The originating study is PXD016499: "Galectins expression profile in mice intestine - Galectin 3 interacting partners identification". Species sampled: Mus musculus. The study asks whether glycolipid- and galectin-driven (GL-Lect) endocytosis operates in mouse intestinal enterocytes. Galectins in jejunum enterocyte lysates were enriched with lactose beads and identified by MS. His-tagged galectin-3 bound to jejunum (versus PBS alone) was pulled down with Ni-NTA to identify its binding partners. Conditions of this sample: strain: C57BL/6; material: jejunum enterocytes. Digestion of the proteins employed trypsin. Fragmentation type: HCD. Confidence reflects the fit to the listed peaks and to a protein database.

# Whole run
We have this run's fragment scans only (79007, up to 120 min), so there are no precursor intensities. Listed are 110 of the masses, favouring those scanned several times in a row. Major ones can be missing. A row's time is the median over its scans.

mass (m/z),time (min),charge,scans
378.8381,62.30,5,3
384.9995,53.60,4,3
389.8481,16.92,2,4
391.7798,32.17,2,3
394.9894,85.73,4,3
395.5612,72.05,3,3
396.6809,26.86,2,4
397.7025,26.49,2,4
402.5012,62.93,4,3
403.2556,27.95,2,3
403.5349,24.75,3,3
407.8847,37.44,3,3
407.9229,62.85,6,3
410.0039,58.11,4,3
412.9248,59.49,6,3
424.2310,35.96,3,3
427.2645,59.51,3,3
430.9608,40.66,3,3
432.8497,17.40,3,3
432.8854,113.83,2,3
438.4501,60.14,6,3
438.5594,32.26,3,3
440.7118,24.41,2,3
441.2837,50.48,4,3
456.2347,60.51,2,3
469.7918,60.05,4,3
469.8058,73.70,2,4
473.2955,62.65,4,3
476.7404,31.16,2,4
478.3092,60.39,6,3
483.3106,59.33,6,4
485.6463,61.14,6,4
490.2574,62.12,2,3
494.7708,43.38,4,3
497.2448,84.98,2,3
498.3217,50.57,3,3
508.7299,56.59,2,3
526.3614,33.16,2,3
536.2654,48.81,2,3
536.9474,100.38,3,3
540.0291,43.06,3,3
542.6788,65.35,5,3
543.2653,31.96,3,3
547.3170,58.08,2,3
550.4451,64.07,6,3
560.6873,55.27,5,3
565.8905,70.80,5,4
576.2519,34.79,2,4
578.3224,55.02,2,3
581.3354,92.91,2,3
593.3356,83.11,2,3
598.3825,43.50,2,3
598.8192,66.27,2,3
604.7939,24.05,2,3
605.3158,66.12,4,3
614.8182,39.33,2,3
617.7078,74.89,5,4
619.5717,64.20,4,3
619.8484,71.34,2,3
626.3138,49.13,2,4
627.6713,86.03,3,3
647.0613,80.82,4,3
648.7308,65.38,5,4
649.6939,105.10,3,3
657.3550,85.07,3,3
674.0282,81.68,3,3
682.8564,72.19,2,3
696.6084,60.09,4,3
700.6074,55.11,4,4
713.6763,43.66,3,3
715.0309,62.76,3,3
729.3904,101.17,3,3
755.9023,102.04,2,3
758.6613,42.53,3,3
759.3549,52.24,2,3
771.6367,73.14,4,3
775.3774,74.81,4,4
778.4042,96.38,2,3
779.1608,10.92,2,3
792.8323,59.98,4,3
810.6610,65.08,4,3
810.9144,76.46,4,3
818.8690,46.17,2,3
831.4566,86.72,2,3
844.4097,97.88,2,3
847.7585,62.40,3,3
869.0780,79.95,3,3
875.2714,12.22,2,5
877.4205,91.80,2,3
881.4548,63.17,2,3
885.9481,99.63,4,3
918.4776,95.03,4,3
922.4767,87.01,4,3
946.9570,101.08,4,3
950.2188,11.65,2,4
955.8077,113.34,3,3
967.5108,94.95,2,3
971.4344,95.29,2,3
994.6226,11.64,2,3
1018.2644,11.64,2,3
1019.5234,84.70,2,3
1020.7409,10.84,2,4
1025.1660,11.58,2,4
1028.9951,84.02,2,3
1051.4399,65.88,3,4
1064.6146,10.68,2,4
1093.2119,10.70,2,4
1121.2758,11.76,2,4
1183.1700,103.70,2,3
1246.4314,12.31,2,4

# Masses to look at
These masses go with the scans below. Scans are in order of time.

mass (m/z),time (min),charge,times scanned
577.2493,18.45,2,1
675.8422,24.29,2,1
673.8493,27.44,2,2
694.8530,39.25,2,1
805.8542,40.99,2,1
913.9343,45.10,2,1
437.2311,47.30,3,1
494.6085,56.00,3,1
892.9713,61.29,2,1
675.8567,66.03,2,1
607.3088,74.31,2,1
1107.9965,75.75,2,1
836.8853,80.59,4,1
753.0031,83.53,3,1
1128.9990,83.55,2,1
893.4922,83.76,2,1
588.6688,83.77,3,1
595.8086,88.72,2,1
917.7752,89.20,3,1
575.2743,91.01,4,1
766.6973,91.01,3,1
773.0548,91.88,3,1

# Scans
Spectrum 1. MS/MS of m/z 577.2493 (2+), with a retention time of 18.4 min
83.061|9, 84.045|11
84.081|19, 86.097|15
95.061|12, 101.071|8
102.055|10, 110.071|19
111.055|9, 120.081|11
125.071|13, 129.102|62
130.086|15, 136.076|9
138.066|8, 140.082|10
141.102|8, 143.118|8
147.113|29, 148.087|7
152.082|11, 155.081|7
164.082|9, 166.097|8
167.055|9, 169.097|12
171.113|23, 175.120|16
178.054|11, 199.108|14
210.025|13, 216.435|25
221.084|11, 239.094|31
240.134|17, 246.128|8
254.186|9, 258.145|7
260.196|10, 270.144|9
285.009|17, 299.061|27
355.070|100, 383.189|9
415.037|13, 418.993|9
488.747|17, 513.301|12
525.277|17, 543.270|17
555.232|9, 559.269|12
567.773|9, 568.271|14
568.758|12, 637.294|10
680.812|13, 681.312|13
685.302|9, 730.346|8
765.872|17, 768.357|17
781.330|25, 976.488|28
Peak assignments:
imm E-H2O	84.045
imm K-NH3	84.081
a1+	102.055
imm Y	136.076
y1+	175.120
b2-H2O+	240.134
b2+	258.145
y4+	555.232
y6+	781.330
Ranked matches:
1. EKDPEGC(cam)YR	0.90

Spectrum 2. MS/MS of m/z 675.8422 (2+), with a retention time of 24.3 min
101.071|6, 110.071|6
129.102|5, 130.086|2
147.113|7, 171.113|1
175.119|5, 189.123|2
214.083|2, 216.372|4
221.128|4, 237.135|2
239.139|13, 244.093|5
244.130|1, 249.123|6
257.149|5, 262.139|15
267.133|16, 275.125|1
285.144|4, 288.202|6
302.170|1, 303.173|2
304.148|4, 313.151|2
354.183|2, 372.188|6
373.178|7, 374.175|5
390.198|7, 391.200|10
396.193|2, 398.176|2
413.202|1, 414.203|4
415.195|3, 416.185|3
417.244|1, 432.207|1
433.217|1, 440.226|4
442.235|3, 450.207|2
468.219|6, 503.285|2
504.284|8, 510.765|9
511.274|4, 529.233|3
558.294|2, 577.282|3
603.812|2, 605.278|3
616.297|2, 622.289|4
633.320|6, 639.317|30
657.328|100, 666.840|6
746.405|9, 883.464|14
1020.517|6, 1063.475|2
Peak assignments:
imm H	110.071
y1+	175.119
b3-H2O+	214.083
y2+	288.202
b4-H2O+	313.151
y3+	417.244
a5+	440.226
y7++	442.235
b5-H2O+	450.207
b5+	468.219
y8++	510.765
a6+	577.282
y10++	603.812
b6+	605.278
y5-NH3+	616.297
y5+	633.320
prec-H2O++	666.840
y6+	746.405
y7+	883.464
y8+	1020.517
b10+	1063.475
Ranked matches:
1. GSSVHHLSEELR	0.99

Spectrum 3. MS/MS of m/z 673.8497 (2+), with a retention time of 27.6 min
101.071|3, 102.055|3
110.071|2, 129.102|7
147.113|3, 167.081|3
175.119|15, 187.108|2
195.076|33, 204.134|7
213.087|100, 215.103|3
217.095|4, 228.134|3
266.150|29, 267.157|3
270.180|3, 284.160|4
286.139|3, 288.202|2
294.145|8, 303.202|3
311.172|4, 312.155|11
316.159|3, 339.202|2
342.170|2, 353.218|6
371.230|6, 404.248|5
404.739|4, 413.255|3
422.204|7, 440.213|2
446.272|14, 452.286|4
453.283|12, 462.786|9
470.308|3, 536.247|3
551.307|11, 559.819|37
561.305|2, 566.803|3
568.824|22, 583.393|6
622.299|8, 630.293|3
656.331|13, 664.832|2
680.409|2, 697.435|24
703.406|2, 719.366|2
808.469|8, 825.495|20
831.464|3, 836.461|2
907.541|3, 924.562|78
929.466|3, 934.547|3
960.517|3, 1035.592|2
Peak assignments:
imm Q	101.071
imm E	102.055
y1+	175.119
a2+	187.108
b2+	215.103
b3+	286.139
y4-NH3+	470.308
y10++	566.803
prec-H2O++	664.832
y6+	703.406
y7+	831.464
y8+	960.517
Ranked matches:
1. VDATEQTDLAKR	0.90

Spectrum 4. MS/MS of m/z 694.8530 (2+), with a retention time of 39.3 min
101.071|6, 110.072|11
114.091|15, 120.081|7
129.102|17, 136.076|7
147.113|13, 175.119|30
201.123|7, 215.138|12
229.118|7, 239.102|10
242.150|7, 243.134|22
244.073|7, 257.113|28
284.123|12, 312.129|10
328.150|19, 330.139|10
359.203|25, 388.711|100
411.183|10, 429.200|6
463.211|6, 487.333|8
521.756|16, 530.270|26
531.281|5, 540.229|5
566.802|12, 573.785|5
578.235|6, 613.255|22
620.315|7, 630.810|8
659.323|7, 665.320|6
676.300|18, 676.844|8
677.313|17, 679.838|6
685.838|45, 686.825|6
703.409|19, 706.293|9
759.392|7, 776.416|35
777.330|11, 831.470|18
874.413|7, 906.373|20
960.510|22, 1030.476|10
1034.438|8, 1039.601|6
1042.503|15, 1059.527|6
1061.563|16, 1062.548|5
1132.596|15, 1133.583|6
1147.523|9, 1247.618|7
Relative to scan 3, this peptide measures about 42.01 Da heavier. Recurring here: scan 3's y1+, y6+, y7+, y8+ and y10++. Shifted by that mass: that scan's b2+ to 257.113, b3+ to 328.150.
Peak assignments:
imm Q	101.071
a1+	114.091
y1+	175.119
a2+	229.118
b2-H2O+	239.102
b2+	257.113
b3+	328.150
b4-H2O+	411.183
b4+	429.200
y4+	487.333
y9++	531.281
b5-H2O+	540.229
y10++	566.802
y6+	703.409
y7+	831.470
y8+	960.510
y9+	1061.563
y10+	1132.596
y11+	1247.618
Ranked matches:
1. (ac)-VDATEQTDLAKR	0.85

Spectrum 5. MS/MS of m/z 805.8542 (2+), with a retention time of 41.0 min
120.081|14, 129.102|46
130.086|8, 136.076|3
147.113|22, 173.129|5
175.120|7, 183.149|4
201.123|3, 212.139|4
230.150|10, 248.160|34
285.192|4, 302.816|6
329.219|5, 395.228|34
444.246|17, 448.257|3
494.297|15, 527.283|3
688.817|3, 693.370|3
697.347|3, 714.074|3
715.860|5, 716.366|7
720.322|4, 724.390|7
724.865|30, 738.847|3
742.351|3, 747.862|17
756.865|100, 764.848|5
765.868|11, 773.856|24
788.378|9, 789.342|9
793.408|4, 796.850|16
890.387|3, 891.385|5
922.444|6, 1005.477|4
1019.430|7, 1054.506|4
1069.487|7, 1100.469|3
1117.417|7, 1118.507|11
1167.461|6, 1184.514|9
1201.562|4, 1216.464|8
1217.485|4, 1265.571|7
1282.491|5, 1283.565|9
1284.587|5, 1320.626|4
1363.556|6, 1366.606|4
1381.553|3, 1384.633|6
Peak assignments:
imm F	120.081
y1-H2O+	129.102
y1-NH3+	130.086
y1+	147.113
internal TV-CO	173.129
internal TV	201.123
b2-H2O+	212.139
b2+	230.150
y2+	248.160
b3+	329.219
y3+	395.228
b4+	444.246
y4+	494.297
b5-CH4SO+	527.283
b6+	720.322
y6+	724.390
prec-H3PO4++	756.865
prec-CH4SO++	773.856
b7-H3PO4+	789.342
y7-H3PO4+	793.408
prec-H2O++	796.850
b8-H3PO4+	890.387
y7+	891.385
y8-H3PO4+	922.444
b9-H3PO4+	1019.430
y9-H3PO4+	1069.487
b9+	1117.417
b10-H3PO4+	1118.507
y9+	1167.461
y10-H3PO4+	1184.514
b11-H3PO4+	1265.571
y10+	1282.491
b11+	1363.556
b12-H3PO4+	1366.606
y11+	1381.553
y12-H3PO4+	1384.633
Ranked matches:
1. KTVDM(ox)ES(ph)TEVFTK	0.98

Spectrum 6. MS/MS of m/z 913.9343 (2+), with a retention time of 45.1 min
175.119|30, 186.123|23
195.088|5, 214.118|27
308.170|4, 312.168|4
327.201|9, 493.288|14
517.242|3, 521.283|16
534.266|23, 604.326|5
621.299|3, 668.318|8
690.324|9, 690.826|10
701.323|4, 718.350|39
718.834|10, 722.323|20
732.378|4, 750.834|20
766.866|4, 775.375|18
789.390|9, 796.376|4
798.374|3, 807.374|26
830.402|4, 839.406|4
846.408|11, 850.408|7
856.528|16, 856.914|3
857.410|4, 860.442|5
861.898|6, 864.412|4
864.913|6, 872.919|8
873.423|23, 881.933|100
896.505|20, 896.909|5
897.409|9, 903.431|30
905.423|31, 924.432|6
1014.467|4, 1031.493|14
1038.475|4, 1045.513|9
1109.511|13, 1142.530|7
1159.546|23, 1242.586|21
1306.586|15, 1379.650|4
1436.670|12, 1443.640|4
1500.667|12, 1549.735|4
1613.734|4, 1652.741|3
Peak assignments:
y1+	175.119
a2+	186.123
internal GH	195.088
b2+	214.118
internal LGH	308.170
b3+	327.201
a5+	493.288
y4-NH3+	517.242
b5+	521.283
y4+	534.266
y5+	621.299
b6+	668.318
y13-CH4SO++	690.324
y13-CH4SO++ M+1	690.826
y6-NH3+	701.323
y6+	718.350
y14-CH4SO++	718.834
y13++	722.323
b7-CH4SO+	732.378
y14++	750.834
y15-CH4SO++	775.375
y7+	789.390
b7+	796.376
y15-H2O++	798.374
y15++	807.374
y8+	846.408
y16++	856.914
y16++ M+1	857.410
prec-CH4SO++	881.933
y9+	903.431
prec-NH3++	905.423
b8+	924.432
y10-NH3+	1014.467
y10+	1031.493
b10+	1038.475
b11-CH4SO+	1045.513
b11+	1109.511
y11-NH3+	1142.530
y11+	1159.546
y12-CH4SO+	1242.586
y12+	1306.586
y13-CH4SO+	1379.650
y14-CH4SO+	1436.670
y13+	1443.640
y14+	1500.667
y15+	1613.734
b16+	1652.741
Ranked matches:
1. NVLGHM(ox)QQGGAPSPFDR	0.99

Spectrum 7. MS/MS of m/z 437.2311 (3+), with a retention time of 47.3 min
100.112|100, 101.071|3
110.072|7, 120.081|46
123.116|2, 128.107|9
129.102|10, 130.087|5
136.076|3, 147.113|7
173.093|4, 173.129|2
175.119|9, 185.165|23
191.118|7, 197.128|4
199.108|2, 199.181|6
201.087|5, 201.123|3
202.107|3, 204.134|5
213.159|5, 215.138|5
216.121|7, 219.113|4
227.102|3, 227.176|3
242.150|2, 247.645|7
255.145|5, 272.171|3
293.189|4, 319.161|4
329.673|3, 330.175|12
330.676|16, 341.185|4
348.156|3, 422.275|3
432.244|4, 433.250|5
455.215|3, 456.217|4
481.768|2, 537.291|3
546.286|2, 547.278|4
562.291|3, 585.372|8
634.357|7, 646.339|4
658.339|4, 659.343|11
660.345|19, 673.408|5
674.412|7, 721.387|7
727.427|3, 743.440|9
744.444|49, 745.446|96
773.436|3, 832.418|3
Peak assignments:
imm Q	101.071
imm F	120.081
y1-H2O+	129.102
y1-NH3+	130.087
y1+	147.113
a2+	191.118
b2+	219.113
b3+	348.156
y3+	422.275
y8++	481.768
y9-H2O++	537.291
y9++	546.286
y5+	634.357
y6+	721.387
y7-NH3+	832.418
Ranked matches:
1. FAELQSPN(deam)KFK	0.75

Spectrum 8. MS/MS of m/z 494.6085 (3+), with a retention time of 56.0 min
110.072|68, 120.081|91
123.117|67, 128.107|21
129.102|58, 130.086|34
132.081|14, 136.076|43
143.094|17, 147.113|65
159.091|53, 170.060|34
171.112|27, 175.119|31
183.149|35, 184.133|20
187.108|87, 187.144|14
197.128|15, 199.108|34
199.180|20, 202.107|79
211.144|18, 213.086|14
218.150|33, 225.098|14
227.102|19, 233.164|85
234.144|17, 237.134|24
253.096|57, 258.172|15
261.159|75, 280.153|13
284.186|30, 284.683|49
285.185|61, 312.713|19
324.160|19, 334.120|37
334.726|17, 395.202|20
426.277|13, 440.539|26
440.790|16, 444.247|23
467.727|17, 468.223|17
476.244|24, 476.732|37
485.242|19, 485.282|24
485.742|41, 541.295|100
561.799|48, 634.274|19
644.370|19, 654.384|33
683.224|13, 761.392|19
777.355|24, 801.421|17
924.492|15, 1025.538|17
Peak assignments:
imm H	110.072
imm F	120.081
y1-H2O+	129.102
y1-NH3+	130.086
y1+	147.113
y2+	218.150
a2+	233.164
b2+	261.159
y11++	561.799
y9+	924.492
y10+	1025.538
Ranked matches:
1. LFVPTGDGIHQVAK	0.90

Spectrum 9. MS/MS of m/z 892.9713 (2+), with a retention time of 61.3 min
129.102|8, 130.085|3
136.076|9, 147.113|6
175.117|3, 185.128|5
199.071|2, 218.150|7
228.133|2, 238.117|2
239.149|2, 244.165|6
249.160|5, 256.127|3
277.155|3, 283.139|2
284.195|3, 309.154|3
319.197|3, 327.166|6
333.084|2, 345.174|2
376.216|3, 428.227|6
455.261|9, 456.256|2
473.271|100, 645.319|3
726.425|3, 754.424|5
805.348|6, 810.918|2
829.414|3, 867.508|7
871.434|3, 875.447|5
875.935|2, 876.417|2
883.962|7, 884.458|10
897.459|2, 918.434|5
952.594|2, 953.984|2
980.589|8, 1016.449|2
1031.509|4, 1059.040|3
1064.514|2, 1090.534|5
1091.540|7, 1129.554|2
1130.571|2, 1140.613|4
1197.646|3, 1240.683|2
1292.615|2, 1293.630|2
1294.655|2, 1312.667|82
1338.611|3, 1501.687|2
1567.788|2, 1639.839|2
Peak assignments:
y1-H2O+	129.102
y1-NH3+	130.085
y1+	147.113
y2+	218.150
internal IN	228.133
internal PGT-H2O	238.117
b2-NH3+	239.149
internal PGT	256.127
y3+	319.197
internal PGTA	327.166
internal C(cam)GD	333.084
y4+	376.216
b4+	428.227
y5-H2O+	455.261
y5+	473.271
y7+	645.319
a7+	726.425
b7+	754.424
y8+	805.348
b16-H2O++	810.918
b8+	867.508
prec-H2O++	883.962
prec-NH3++	884.458
y9+	918.434
a9+	952.594
b9+	980.589
y10+	1031.509
b10+	1140.613
b11+	1197.646
b12-H2O+	1294.655
b12+	1312.667
b15+	1567.788
Ranked matches:
1. VRGDINVLLC(cam)GDPGTAK	0.99

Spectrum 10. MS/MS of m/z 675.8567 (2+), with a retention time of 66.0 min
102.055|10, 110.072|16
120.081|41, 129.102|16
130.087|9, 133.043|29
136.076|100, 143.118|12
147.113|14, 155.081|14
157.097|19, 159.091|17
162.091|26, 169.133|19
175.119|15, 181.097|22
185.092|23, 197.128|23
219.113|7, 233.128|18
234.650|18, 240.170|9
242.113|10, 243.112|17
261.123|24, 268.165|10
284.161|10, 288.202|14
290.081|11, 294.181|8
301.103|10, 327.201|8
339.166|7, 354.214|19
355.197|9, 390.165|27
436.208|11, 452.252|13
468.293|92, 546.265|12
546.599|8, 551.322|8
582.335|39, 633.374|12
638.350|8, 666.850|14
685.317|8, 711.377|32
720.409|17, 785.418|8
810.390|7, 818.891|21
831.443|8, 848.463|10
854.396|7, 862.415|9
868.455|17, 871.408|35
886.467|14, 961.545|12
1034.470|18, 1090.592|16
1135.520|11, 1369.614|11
Peak assignments:
imm E	102.055
imm F	120.081
y1-H2O+	129.102
y1-NH3+	130.087
y1+	147.113
a1+	162.091
a2+	233.128
b2-H2O+	243.112
b2+	261.123
y2+	294.181
b3+	390.165
y5+	633.374
prec-H2O++	666.850
y6+	720.409
y7-NH3+	831.443
y7+	848.463
y8+	961.545
y9+	1090.592
Ranked matches:
1. (ac)-FAELQSPNKFK	0.75

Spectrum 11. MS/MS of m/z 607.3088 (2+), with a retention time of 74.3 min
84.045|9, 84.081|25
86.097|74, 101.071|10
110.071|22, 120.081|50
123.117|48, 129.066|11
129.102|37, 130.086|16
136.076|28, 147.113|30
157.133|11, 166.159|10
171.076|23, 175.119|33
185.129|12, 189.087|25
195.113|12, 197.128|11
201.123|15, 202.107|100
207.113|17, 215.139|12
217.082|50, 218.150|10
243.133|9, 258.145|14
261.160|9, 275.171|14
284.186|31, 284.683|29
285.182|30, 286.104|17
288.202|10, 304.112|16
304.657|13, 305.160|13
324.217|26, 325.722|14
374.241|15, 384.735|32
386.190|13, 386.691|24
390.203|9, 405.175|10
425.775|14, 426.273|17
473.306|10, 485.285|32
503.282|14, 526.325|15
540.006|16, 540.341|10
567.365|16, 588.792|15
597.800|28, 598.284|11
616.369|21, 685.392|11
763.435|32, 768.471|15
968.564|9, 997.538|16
Peak assignments:
imm E-H2O	84.045
imm K-NH3	84.081
imm L/I	86.097
imm Q	101.071
imm F	120.081
y1-H2O+	129.102
y1-NH3+	130.086
y1+	147.113
a2+	189.087
b2+	217.082
y2-NH3+	258.145
y2+	275.171
b3-H2O+	286.104
b3+	304.112
y3+	374.241
internal FLE	390.203
y4+	503.282
y5+	616.369
y6+	763.435
y8+	997.538
Ranked matches:
1. TDSFFLEVQK	0.99

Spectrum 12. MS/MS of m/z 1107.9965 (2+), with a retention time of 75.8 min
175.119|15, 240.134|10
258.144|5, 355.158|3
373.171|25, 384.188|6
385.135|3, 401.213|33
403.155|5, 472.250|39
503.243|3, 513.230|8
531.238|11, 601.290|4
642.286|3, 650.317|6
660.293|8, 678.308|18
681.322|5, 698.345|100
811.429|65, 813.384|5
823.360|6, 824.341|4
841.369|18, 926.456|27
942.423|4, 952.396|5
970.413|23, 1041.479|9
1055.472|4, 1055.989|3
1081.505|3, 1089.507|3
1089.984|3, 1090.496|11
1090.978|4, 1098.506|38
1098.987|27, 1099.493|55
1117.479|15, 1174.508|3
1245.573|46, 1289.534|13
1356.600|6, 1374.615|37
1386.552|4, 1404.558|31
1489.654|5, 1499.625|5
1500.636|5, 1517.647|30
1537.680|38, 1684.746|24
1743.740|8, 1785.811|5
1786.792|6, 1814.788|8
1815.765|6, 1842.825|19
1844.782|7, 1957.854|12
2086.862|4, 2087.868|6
Peak assignments:
y1+	175.119
b2-H2O+	240.134
b2+	258.144
b3-H2O+	355.158
b3+	373.171
y3-NH3+	384.188
y3+	401.213
y4+	472.250
a5+	503.243
b5-H2O+	513.230
b5+	531.238
y5+	601.290
a6+	650.317
b6-H2O+	660.293
b6+	678.308
y6-NH3+	681.322
y6+	698.345
y7+	811.429
b7-H2O+	823.360
b7-NH3+	824.341
b7+	841.369
y8+	926.456
a8+	942.423
b8-H2O+	952.396
b8+	970.413
y9+	1041.479
y10+	1098.506
prec-H2O++	1098.987
prec-H2O++ M+1	1099.493
b9+	1117.479
b10+	1174.508
y11+	1245.573
b11+	1289.534
y12-H2O+	1356.600
y12+	1374.615
b12-H2O+	1386.552
b12+	1404.558
a13+	1489.654
b13-H2O+	1499.625
b13-H2O+ M+1	1500.636
b13+	1517.647
y13+	1537.680
y14+	1684.746
b15+	1743.740
y15+	1785.811
b16+	1814.788
y16+	1842.825
y17+	1957.854
Ranked matches:
1. KEDGTFYEFGDDIPEAPER	0.99

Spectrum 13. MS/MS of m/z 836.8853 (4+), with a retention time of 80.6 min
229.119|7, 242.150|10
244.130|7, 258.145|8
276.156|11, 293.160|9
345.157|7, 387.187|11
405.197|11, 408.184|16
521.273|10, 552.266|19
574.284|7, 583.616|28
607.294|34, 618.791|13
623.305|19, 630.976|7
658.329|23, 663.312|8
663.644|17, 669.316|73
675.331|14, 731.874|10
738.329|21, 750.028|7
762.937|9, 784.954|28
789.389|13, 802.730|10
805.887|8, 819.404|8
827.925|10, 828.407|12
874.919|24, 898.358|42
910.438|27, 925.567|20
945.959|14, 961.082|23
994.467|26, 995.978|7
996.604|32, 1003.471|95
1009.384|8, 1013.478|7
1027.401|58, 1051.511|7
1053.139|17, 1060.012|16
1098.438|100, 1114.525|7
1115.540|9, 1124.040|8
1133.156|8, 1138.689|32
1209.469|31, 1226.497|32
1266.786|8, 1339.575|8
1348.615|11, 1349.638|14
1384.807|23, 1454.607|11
Peak assignments:
internal ID	229.119
internal LQ	242.150
y2-H2O+	258.145
y2+	276.156
b2+	293.160
y3-H2O+	387.187
y3+	405.197
b3+	408.184
b4+	521.273
y4+	552.266
b15+++	583.616
b16+++	607.294
b10++	618.791
y5+	623.305
b17+++	630.976
b5+	658.329
b18+++	669.316
b11++	675.331
b12++	731.874
y6+	738.329
b13++	789.389
b15++	874.919
y7+	898.358
b16++	910.438
b17++	945.959
b18-H2O++	994.467
b18++	1003.471
y8-H2O+	1009.384
y8+	1027.401
b19++	1060.012
y9+	1098.438
b20++	1124.040
y10-NH3+	1209.469
y10+	1226.497
y11+	1339.575
y12+	1454.607
Ranked matches:
1. (ac)-HIDIHPENTHILDGNAADLQAEC(cam)DAFEEK	0.55

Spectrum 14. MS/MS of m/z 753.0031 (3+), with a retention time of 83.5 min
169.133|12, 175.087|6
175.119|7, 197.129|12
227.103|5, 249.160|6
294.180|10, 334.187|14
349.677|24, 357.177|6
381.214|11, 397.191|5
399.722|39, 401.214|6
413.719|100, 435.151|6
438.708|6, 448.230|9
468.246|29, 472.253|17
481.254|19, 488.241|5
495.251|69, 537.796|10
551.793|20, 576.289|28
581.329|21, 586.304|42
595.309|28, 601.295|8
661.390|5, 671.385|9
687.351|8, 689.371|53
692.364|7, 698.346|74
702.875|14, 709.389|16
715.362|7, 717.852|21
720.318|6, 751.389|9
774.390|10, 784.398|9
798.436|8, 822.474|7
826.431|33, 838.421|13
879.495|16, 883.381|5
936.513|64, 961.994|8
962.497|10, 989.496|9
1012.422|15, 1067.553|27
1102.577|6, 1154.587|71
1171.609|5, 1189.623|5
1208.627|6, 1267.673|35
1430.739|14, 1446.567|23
Peak assignments: none made
Ranked matches: no confident match

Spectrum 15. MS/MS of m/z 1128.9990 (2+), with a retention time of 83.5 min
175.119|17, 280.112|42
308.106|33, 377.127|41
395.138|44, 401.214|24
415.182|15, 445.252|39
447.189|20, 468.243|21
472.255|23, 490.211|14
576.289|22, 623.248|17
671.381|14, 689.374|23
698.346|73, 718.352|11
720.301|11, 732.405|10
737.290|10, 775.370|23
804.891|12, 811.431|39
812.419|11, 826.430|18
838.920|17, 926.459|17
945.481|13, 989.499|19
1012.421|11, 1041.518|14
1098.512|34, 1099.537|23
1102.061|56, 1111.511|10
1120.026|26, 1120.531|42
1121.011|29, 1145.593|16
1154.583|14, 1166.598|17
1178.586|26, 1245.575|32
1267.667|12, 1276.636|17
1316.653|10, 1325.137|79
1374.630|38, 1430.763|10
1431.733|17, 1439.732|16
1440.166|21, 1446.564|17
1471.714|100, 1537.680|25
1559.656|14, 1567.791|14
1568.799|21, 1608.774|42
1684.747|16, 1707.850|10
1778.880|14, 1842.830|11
Against scan 12, this peptide measures about 42.01 Da heavier. Shared peaks include scan 12's y7+, y8+, y10+, y11+, y12+, y13+, y14+ and y16+. Moved by the same mass: scan 12's b3+ to 415.182, b8+ to 1012.421, b12+ to 1446.564, b13+ to 1559.656.
Peak assignments:
y1+	175.119
y3+	401.214
b3+	415.182
y4+	472.255
y6+	698.346
y7+	811.431
y8+	926.459
b8+	1012.421
y10+	1098.512
y11+	1245.575
y12+	1374.630
b12+	1446.564
y13+	1537.680
b13+	1559.656
y14+	1684.747
y16+	1842.830
Ranked matches:
1. (ac)-KEDGTFYEFGDDIPEAPER	0.50

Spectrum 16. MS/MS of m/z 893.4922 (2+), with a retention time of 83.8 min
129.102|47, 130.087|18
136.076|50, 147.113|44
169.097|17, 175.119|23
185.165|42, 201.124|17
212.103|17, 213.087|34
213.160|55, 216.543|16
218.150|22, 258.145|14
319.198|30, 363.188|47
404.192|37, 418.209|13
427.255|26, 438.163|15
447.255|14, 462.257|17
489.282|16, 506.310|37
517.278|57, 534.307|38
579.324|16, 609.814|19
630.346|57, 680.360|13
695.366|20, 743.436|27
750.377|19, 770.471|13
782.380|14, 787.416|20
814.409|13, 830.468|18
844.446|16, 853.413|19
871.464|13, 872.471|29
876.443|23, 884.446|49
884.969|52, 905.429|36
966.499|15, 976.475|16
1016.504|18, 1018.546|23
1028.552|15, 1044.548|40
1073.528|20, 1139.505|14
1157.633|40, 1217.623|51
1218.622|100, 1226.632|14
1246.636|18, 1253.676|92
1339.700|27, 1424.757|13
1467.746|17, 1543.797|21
Peak assignments:
y1-H2O+	129.102
y1-NH3+	130.087
y1+	147.113
a2+	185.165
y2-NH3+	201.124
b2+	213.160
y2+	218.150
y3+	319.198
b4+	427.255
y4+	447.255
y12++	680.360
y7+	770.471
y14++	787.416
prec-NH3++	884.969
b9+	1016.504
y9+	1018.546
b11+	1226.632
y11+	1246.636
b12+	1339.700
Ranked matches:
1. VLVDINNPEPLIQTAK with a sodium ion in place of a proton (+21.982 Da); the site is not settled	0.90

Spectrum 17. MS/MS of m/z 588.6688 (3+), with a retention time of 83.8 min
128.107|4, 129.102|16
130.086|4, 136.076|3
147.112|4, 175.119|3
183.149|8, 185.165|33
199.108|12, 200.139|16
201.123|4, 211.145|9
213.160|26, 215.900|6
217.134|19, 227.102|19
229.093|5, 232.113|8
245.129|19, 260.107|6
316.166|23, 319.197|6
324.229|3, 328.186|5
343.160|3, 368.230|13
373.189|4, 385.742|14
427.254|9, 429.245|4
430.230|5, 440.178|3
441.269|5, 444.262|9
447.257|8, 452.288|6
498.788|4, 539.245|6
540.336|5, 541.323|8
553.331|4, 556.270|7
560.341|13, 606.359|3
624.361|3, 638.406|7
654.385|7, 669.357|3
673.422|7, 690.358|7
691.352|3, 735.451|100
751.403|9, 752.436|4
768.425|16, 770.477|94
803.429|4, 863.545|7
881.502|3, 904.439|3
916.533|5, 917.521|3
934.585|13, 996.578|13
Relative to scan 16, this peptide measures about 21.99 Da lighter. Shared peaks include scan 16's b2+, b4+, y1+, y3+, y4+ and y7+. Shifted by that mass: that scan's y9+ to 996.578.
Peak assignments:
y1-H2O+	129.102
y1-NH3+	130.086
y1+	147.112
internal PL-CO	183.149
a2+	185.165
internal PE-CO	199.108
y2-H2O+	200.139
y2-NH3+	201.123
internal PL	211.145
b2+	213.160
internal PE	227.102
internal NN	229.093
y3+	319.197
internal PLI	324.229
internal LVD	328.186
internal DIN	343.160
y7++	385.742
b4+	427.254
y4-H2O+	429.245
y4-NH3+	430.230
internal LVDI	441.269
y4+	447.257
internal PLIQ	452.288
y9++	498.788
b5+	540.336
internal PLIQT	553.331
y5+	560.341
b6+	654.385
y6+	673.422
b7-NH3+	751.403
b7+	768.425
y7+	770.477
y8-H2O+	881.502
y9+	996.578
Ranked matches:
1. VLVDINNPEPLIQTAK	0.99

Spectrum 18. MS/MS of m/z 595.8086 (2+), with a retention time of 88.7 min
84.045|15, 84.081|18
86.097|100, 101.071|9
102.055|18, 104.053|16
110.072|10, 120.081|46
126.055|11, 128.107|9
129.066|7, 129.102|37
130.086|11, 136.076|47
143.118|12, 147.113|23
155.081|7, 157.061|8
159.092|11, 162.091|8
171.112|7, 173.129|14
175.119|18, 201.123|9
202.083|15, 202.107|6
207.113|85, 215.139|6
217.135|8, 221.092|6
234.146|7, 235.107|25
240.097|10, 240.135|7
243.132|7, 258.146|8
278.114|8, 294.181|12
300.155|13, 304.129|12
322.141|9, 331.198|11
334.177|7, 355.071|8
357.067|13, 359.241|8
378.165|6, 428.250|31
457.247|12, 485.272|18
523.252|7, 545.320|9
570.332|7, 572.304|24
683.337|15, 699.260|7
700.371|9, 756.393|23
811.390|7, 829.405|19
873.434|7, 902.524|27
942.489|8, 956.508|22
Peak assignments:
imm E-H2O	84.045
imm K-NH3	84.081
imm L/I	86.097
imm E	102.055
imm F	120.081
y1-H2O+	129.102
y1-NH3+	130.086
imm Y	136.076
internal LG-CO	143.118
y1+	147.113
internal LG	171.112
internal SL-CO	173.129
internal SL	201.123
a2+	207.113
internal EI-CO	215.139
b2+	235.107
internal SLG-H2O	240.135
internal EI	243.132
internal SLG	258.146
y2+	294.181
internal LGE	300.155
b3-H2O+	304.129
b3+	322.141
y3+	457.247
y4+	570.332
y6+	756.393
y8+	956.508
Ranked matches:
1. SFSLGEIYFK	0.99

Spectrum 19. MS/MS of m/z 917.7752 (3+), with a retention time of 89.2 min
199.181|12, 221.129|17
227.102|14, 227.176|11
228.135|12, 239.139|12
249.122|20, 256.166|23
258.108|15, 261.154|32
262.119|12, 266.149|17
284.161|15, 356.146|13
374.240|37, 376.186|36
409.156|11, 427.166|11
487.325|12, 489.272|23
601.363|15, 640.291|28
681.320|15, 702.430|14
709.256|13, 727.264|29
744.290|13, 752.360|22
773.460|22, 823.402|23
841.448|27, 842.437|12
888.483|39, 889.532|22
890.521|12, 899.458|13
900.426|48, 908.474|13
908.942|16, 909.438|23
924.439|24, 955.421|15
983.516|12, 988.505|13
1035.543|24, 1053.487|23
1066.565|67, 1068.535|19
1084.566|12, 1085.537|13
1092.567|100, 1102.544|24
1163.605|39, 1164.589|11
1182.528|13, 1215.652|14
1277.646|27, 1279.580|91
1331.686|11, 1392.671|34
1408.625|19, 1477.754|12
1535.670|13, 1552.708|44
Peak assignments:
a2+	199.181
b2+	227.176
internal EPE	356.146
y11++	640.291
y5+	681.320
y6+	752.360
y7+	823.402
b9+	841.448
y8+	924.439
b10+	988.505
y9+	1053.487
b11-NH3+	1085.537
b11+	1102.544
y10+	1182.528
b12+	1215.652
y11+	1279.580
y12+	1408.625
Ranked matches:
1. LLGADSANVFNIQEPEETAANQEYK	0.99

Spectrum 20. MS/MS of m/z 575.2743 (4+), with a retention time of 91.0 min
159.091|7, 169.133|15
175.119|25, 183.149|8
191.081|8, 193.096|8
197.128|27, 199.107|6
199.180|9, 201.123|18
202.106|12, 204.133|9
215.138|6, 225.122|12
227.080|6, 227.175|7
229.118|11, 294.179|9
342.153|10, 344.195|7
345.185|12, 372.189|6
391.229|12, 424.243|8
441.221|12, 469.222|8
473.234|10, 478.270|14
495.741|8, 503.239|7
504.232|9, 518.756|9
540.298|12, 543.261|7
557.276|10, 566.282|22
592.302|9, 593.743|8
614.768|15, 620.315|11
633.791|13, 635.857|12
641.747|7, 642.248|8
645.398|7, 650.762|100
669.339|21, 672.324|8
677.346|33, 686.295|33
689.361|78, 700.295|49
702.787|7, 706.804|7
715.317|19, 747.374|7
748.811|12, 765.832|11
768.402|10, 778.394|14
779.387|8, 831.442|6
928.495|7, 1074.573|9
Peak assignments:
internal VP-CO	169.133
internal VP	197.128
internal VT	201.123
internal VE	229.118
y2+	294.179
b3+	342.153
y6++	345.185
y3+	391.229
b4+	441.221
y4+	478.270
b5+	540.298
y5+	592.302
y11++	633.791
b11-H2O++	641.747
b11-H2O++ M+1	642.248
b11++	650.762
b6+	669.339
y6-NH3+	672.324
y6+	689.361
b12++	700.295
y12-NH3++	706.804
y12++	715.317
b13++	748.811
y13++	765.832
b7+	768.402
Ranked matches:
1. GFHVVEVTYDDVPIPNSPFK with a calcium ion in place of two protons (+37.947 Da); the site is not settled	0.90

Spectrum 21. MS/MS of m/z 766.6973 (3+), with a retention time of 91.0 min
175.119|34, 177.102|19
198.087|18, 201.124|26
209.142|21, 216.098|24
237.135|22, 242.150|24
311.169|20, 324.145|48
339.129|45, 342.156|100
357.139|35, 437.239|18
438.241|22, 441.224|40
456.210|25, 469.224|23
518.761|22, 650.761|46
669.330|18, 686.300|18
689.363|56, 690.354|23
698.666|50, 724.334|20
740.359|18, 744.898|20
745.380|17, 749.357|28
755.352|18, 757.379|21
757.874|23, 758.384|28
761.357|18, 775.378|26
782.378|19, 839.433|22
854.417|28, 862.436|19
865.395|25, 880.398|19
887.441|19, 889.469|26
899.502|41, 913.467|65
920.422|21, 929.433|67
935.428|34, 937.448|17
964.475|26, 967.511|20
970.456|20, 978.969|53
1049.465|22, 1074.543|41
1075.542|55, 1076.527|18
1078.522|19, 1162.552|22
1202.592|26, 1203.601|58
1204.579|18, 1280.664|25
Peak assignments:
a2+	177.102
b3-H2O+	324.145
b3+	342.156
b4+	441.224
b11++	650.761
b6+	669.330
y6+	689.363
y18+++	698.666
y8+	899.502
y16-H2O++	920.422
y16++	929.433
y17-NH3++	970.456
y17++	978.969
Ranked matches:
1. GFHVVEVTYDDVPIPNSPFK with a calcium ion in place of two protons (+37.947 Da); the site is not settled	0.40

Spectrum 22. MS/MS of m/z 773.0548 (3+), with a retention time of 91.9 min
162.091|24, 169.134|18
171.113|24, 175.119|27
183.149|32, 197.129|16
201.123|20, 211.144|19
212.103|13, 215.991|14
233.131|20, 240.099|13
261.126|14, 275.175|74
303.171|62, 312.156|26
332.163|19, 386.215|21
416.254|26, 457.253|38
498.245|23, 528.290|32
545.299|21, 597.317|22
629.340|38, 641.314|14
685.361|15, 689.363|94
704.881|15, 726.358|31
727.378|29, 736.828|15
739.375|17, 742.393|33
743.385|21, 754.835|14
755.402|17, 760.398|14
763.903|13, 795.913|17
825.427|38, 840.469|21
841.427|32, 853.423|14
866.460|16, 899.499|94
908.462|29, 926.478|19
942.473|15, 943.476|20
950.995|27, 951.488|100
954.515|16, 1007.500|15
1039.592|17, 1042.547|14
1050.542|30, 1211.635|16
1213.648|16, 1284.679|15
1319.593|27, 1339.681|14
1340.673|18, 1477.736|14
Peak assignments:
internal DVP	312.156
internal SPF	332.163
b4+	498.245
b5+	597.317
y6+	689.363
b6+	726.358
b7+	825.427
y8+	899.499
b8-H2O+	908.462
b8+	926.478
y17-H2O++	950.995
y17-NH3++	951.488
b11+	1319.593
Ranked matches:
1. GFH(cam)VVEVTYDDVPIPNSPFK	0.30
2. (cam)-GFHVVEVTYDDVPIPNSPFK	0.05
The doubt is over which residue is modified.

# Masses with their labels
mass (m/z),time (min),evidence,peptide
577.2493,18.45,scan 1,EKDPEGC(cam)YR
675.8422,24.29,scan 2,GSSVHHLSEELR
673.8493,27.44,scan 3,VDATEQTDLAKR
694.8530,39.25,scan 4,(ac)-VDATEQTDLAKR
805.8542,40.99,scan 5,KTVDM(ox)ES(ph)TEVFTK
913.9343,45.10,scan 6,NVLGHM(ox)QQGGAPSPFDR
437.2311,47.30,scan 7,FAELQSPN(deam)KFK (uncertain)
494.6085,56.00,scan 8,LFVPTGDGIHQVAK
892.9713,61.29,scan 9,VRGDINVLLC(cam)GDPGTAK
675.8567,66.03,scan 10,(ac)-FAELQSPNKFK (uncertain)
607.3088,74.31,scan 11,TDSFFLEVQK
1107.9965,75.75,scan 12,KEDGTFYEFGDDIPEAPER
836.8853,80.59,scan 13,(ac)-HIDIHPENTHILDGNAADLQAEC(cam)DAFEEK (uncertain)
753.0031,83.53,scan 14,not assigned
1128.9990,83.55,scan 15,(ac)-KEDGTFYEFGDDIPEAPER (uncertain)
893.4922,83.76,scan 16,VLVDINNPEPLIQTAK + a sodium ion in place of a proton (+21.982 Da) (site open)
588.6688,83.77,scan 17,VLVDINNPEPLIQTAK
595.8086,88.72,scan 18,SFSLGEIYFK
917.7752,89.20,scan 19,LLGADSANVFNIQEPEETAANQEYK
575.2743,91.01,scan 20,GFHVVEVTYDDVPIPNSPFK with a calcium ion in place of two protons (+37.947 Da); the site is not settled
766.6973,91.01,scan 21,"GFHVVEVTYDDVPIPNSPFK and a calcium ion in place of two protons (+37.947 Da), position not fixed by the fragments (only a guess)"
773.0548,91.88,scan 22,GFH(cam)VVEVTYDDVPIPNSPFK (only a guess)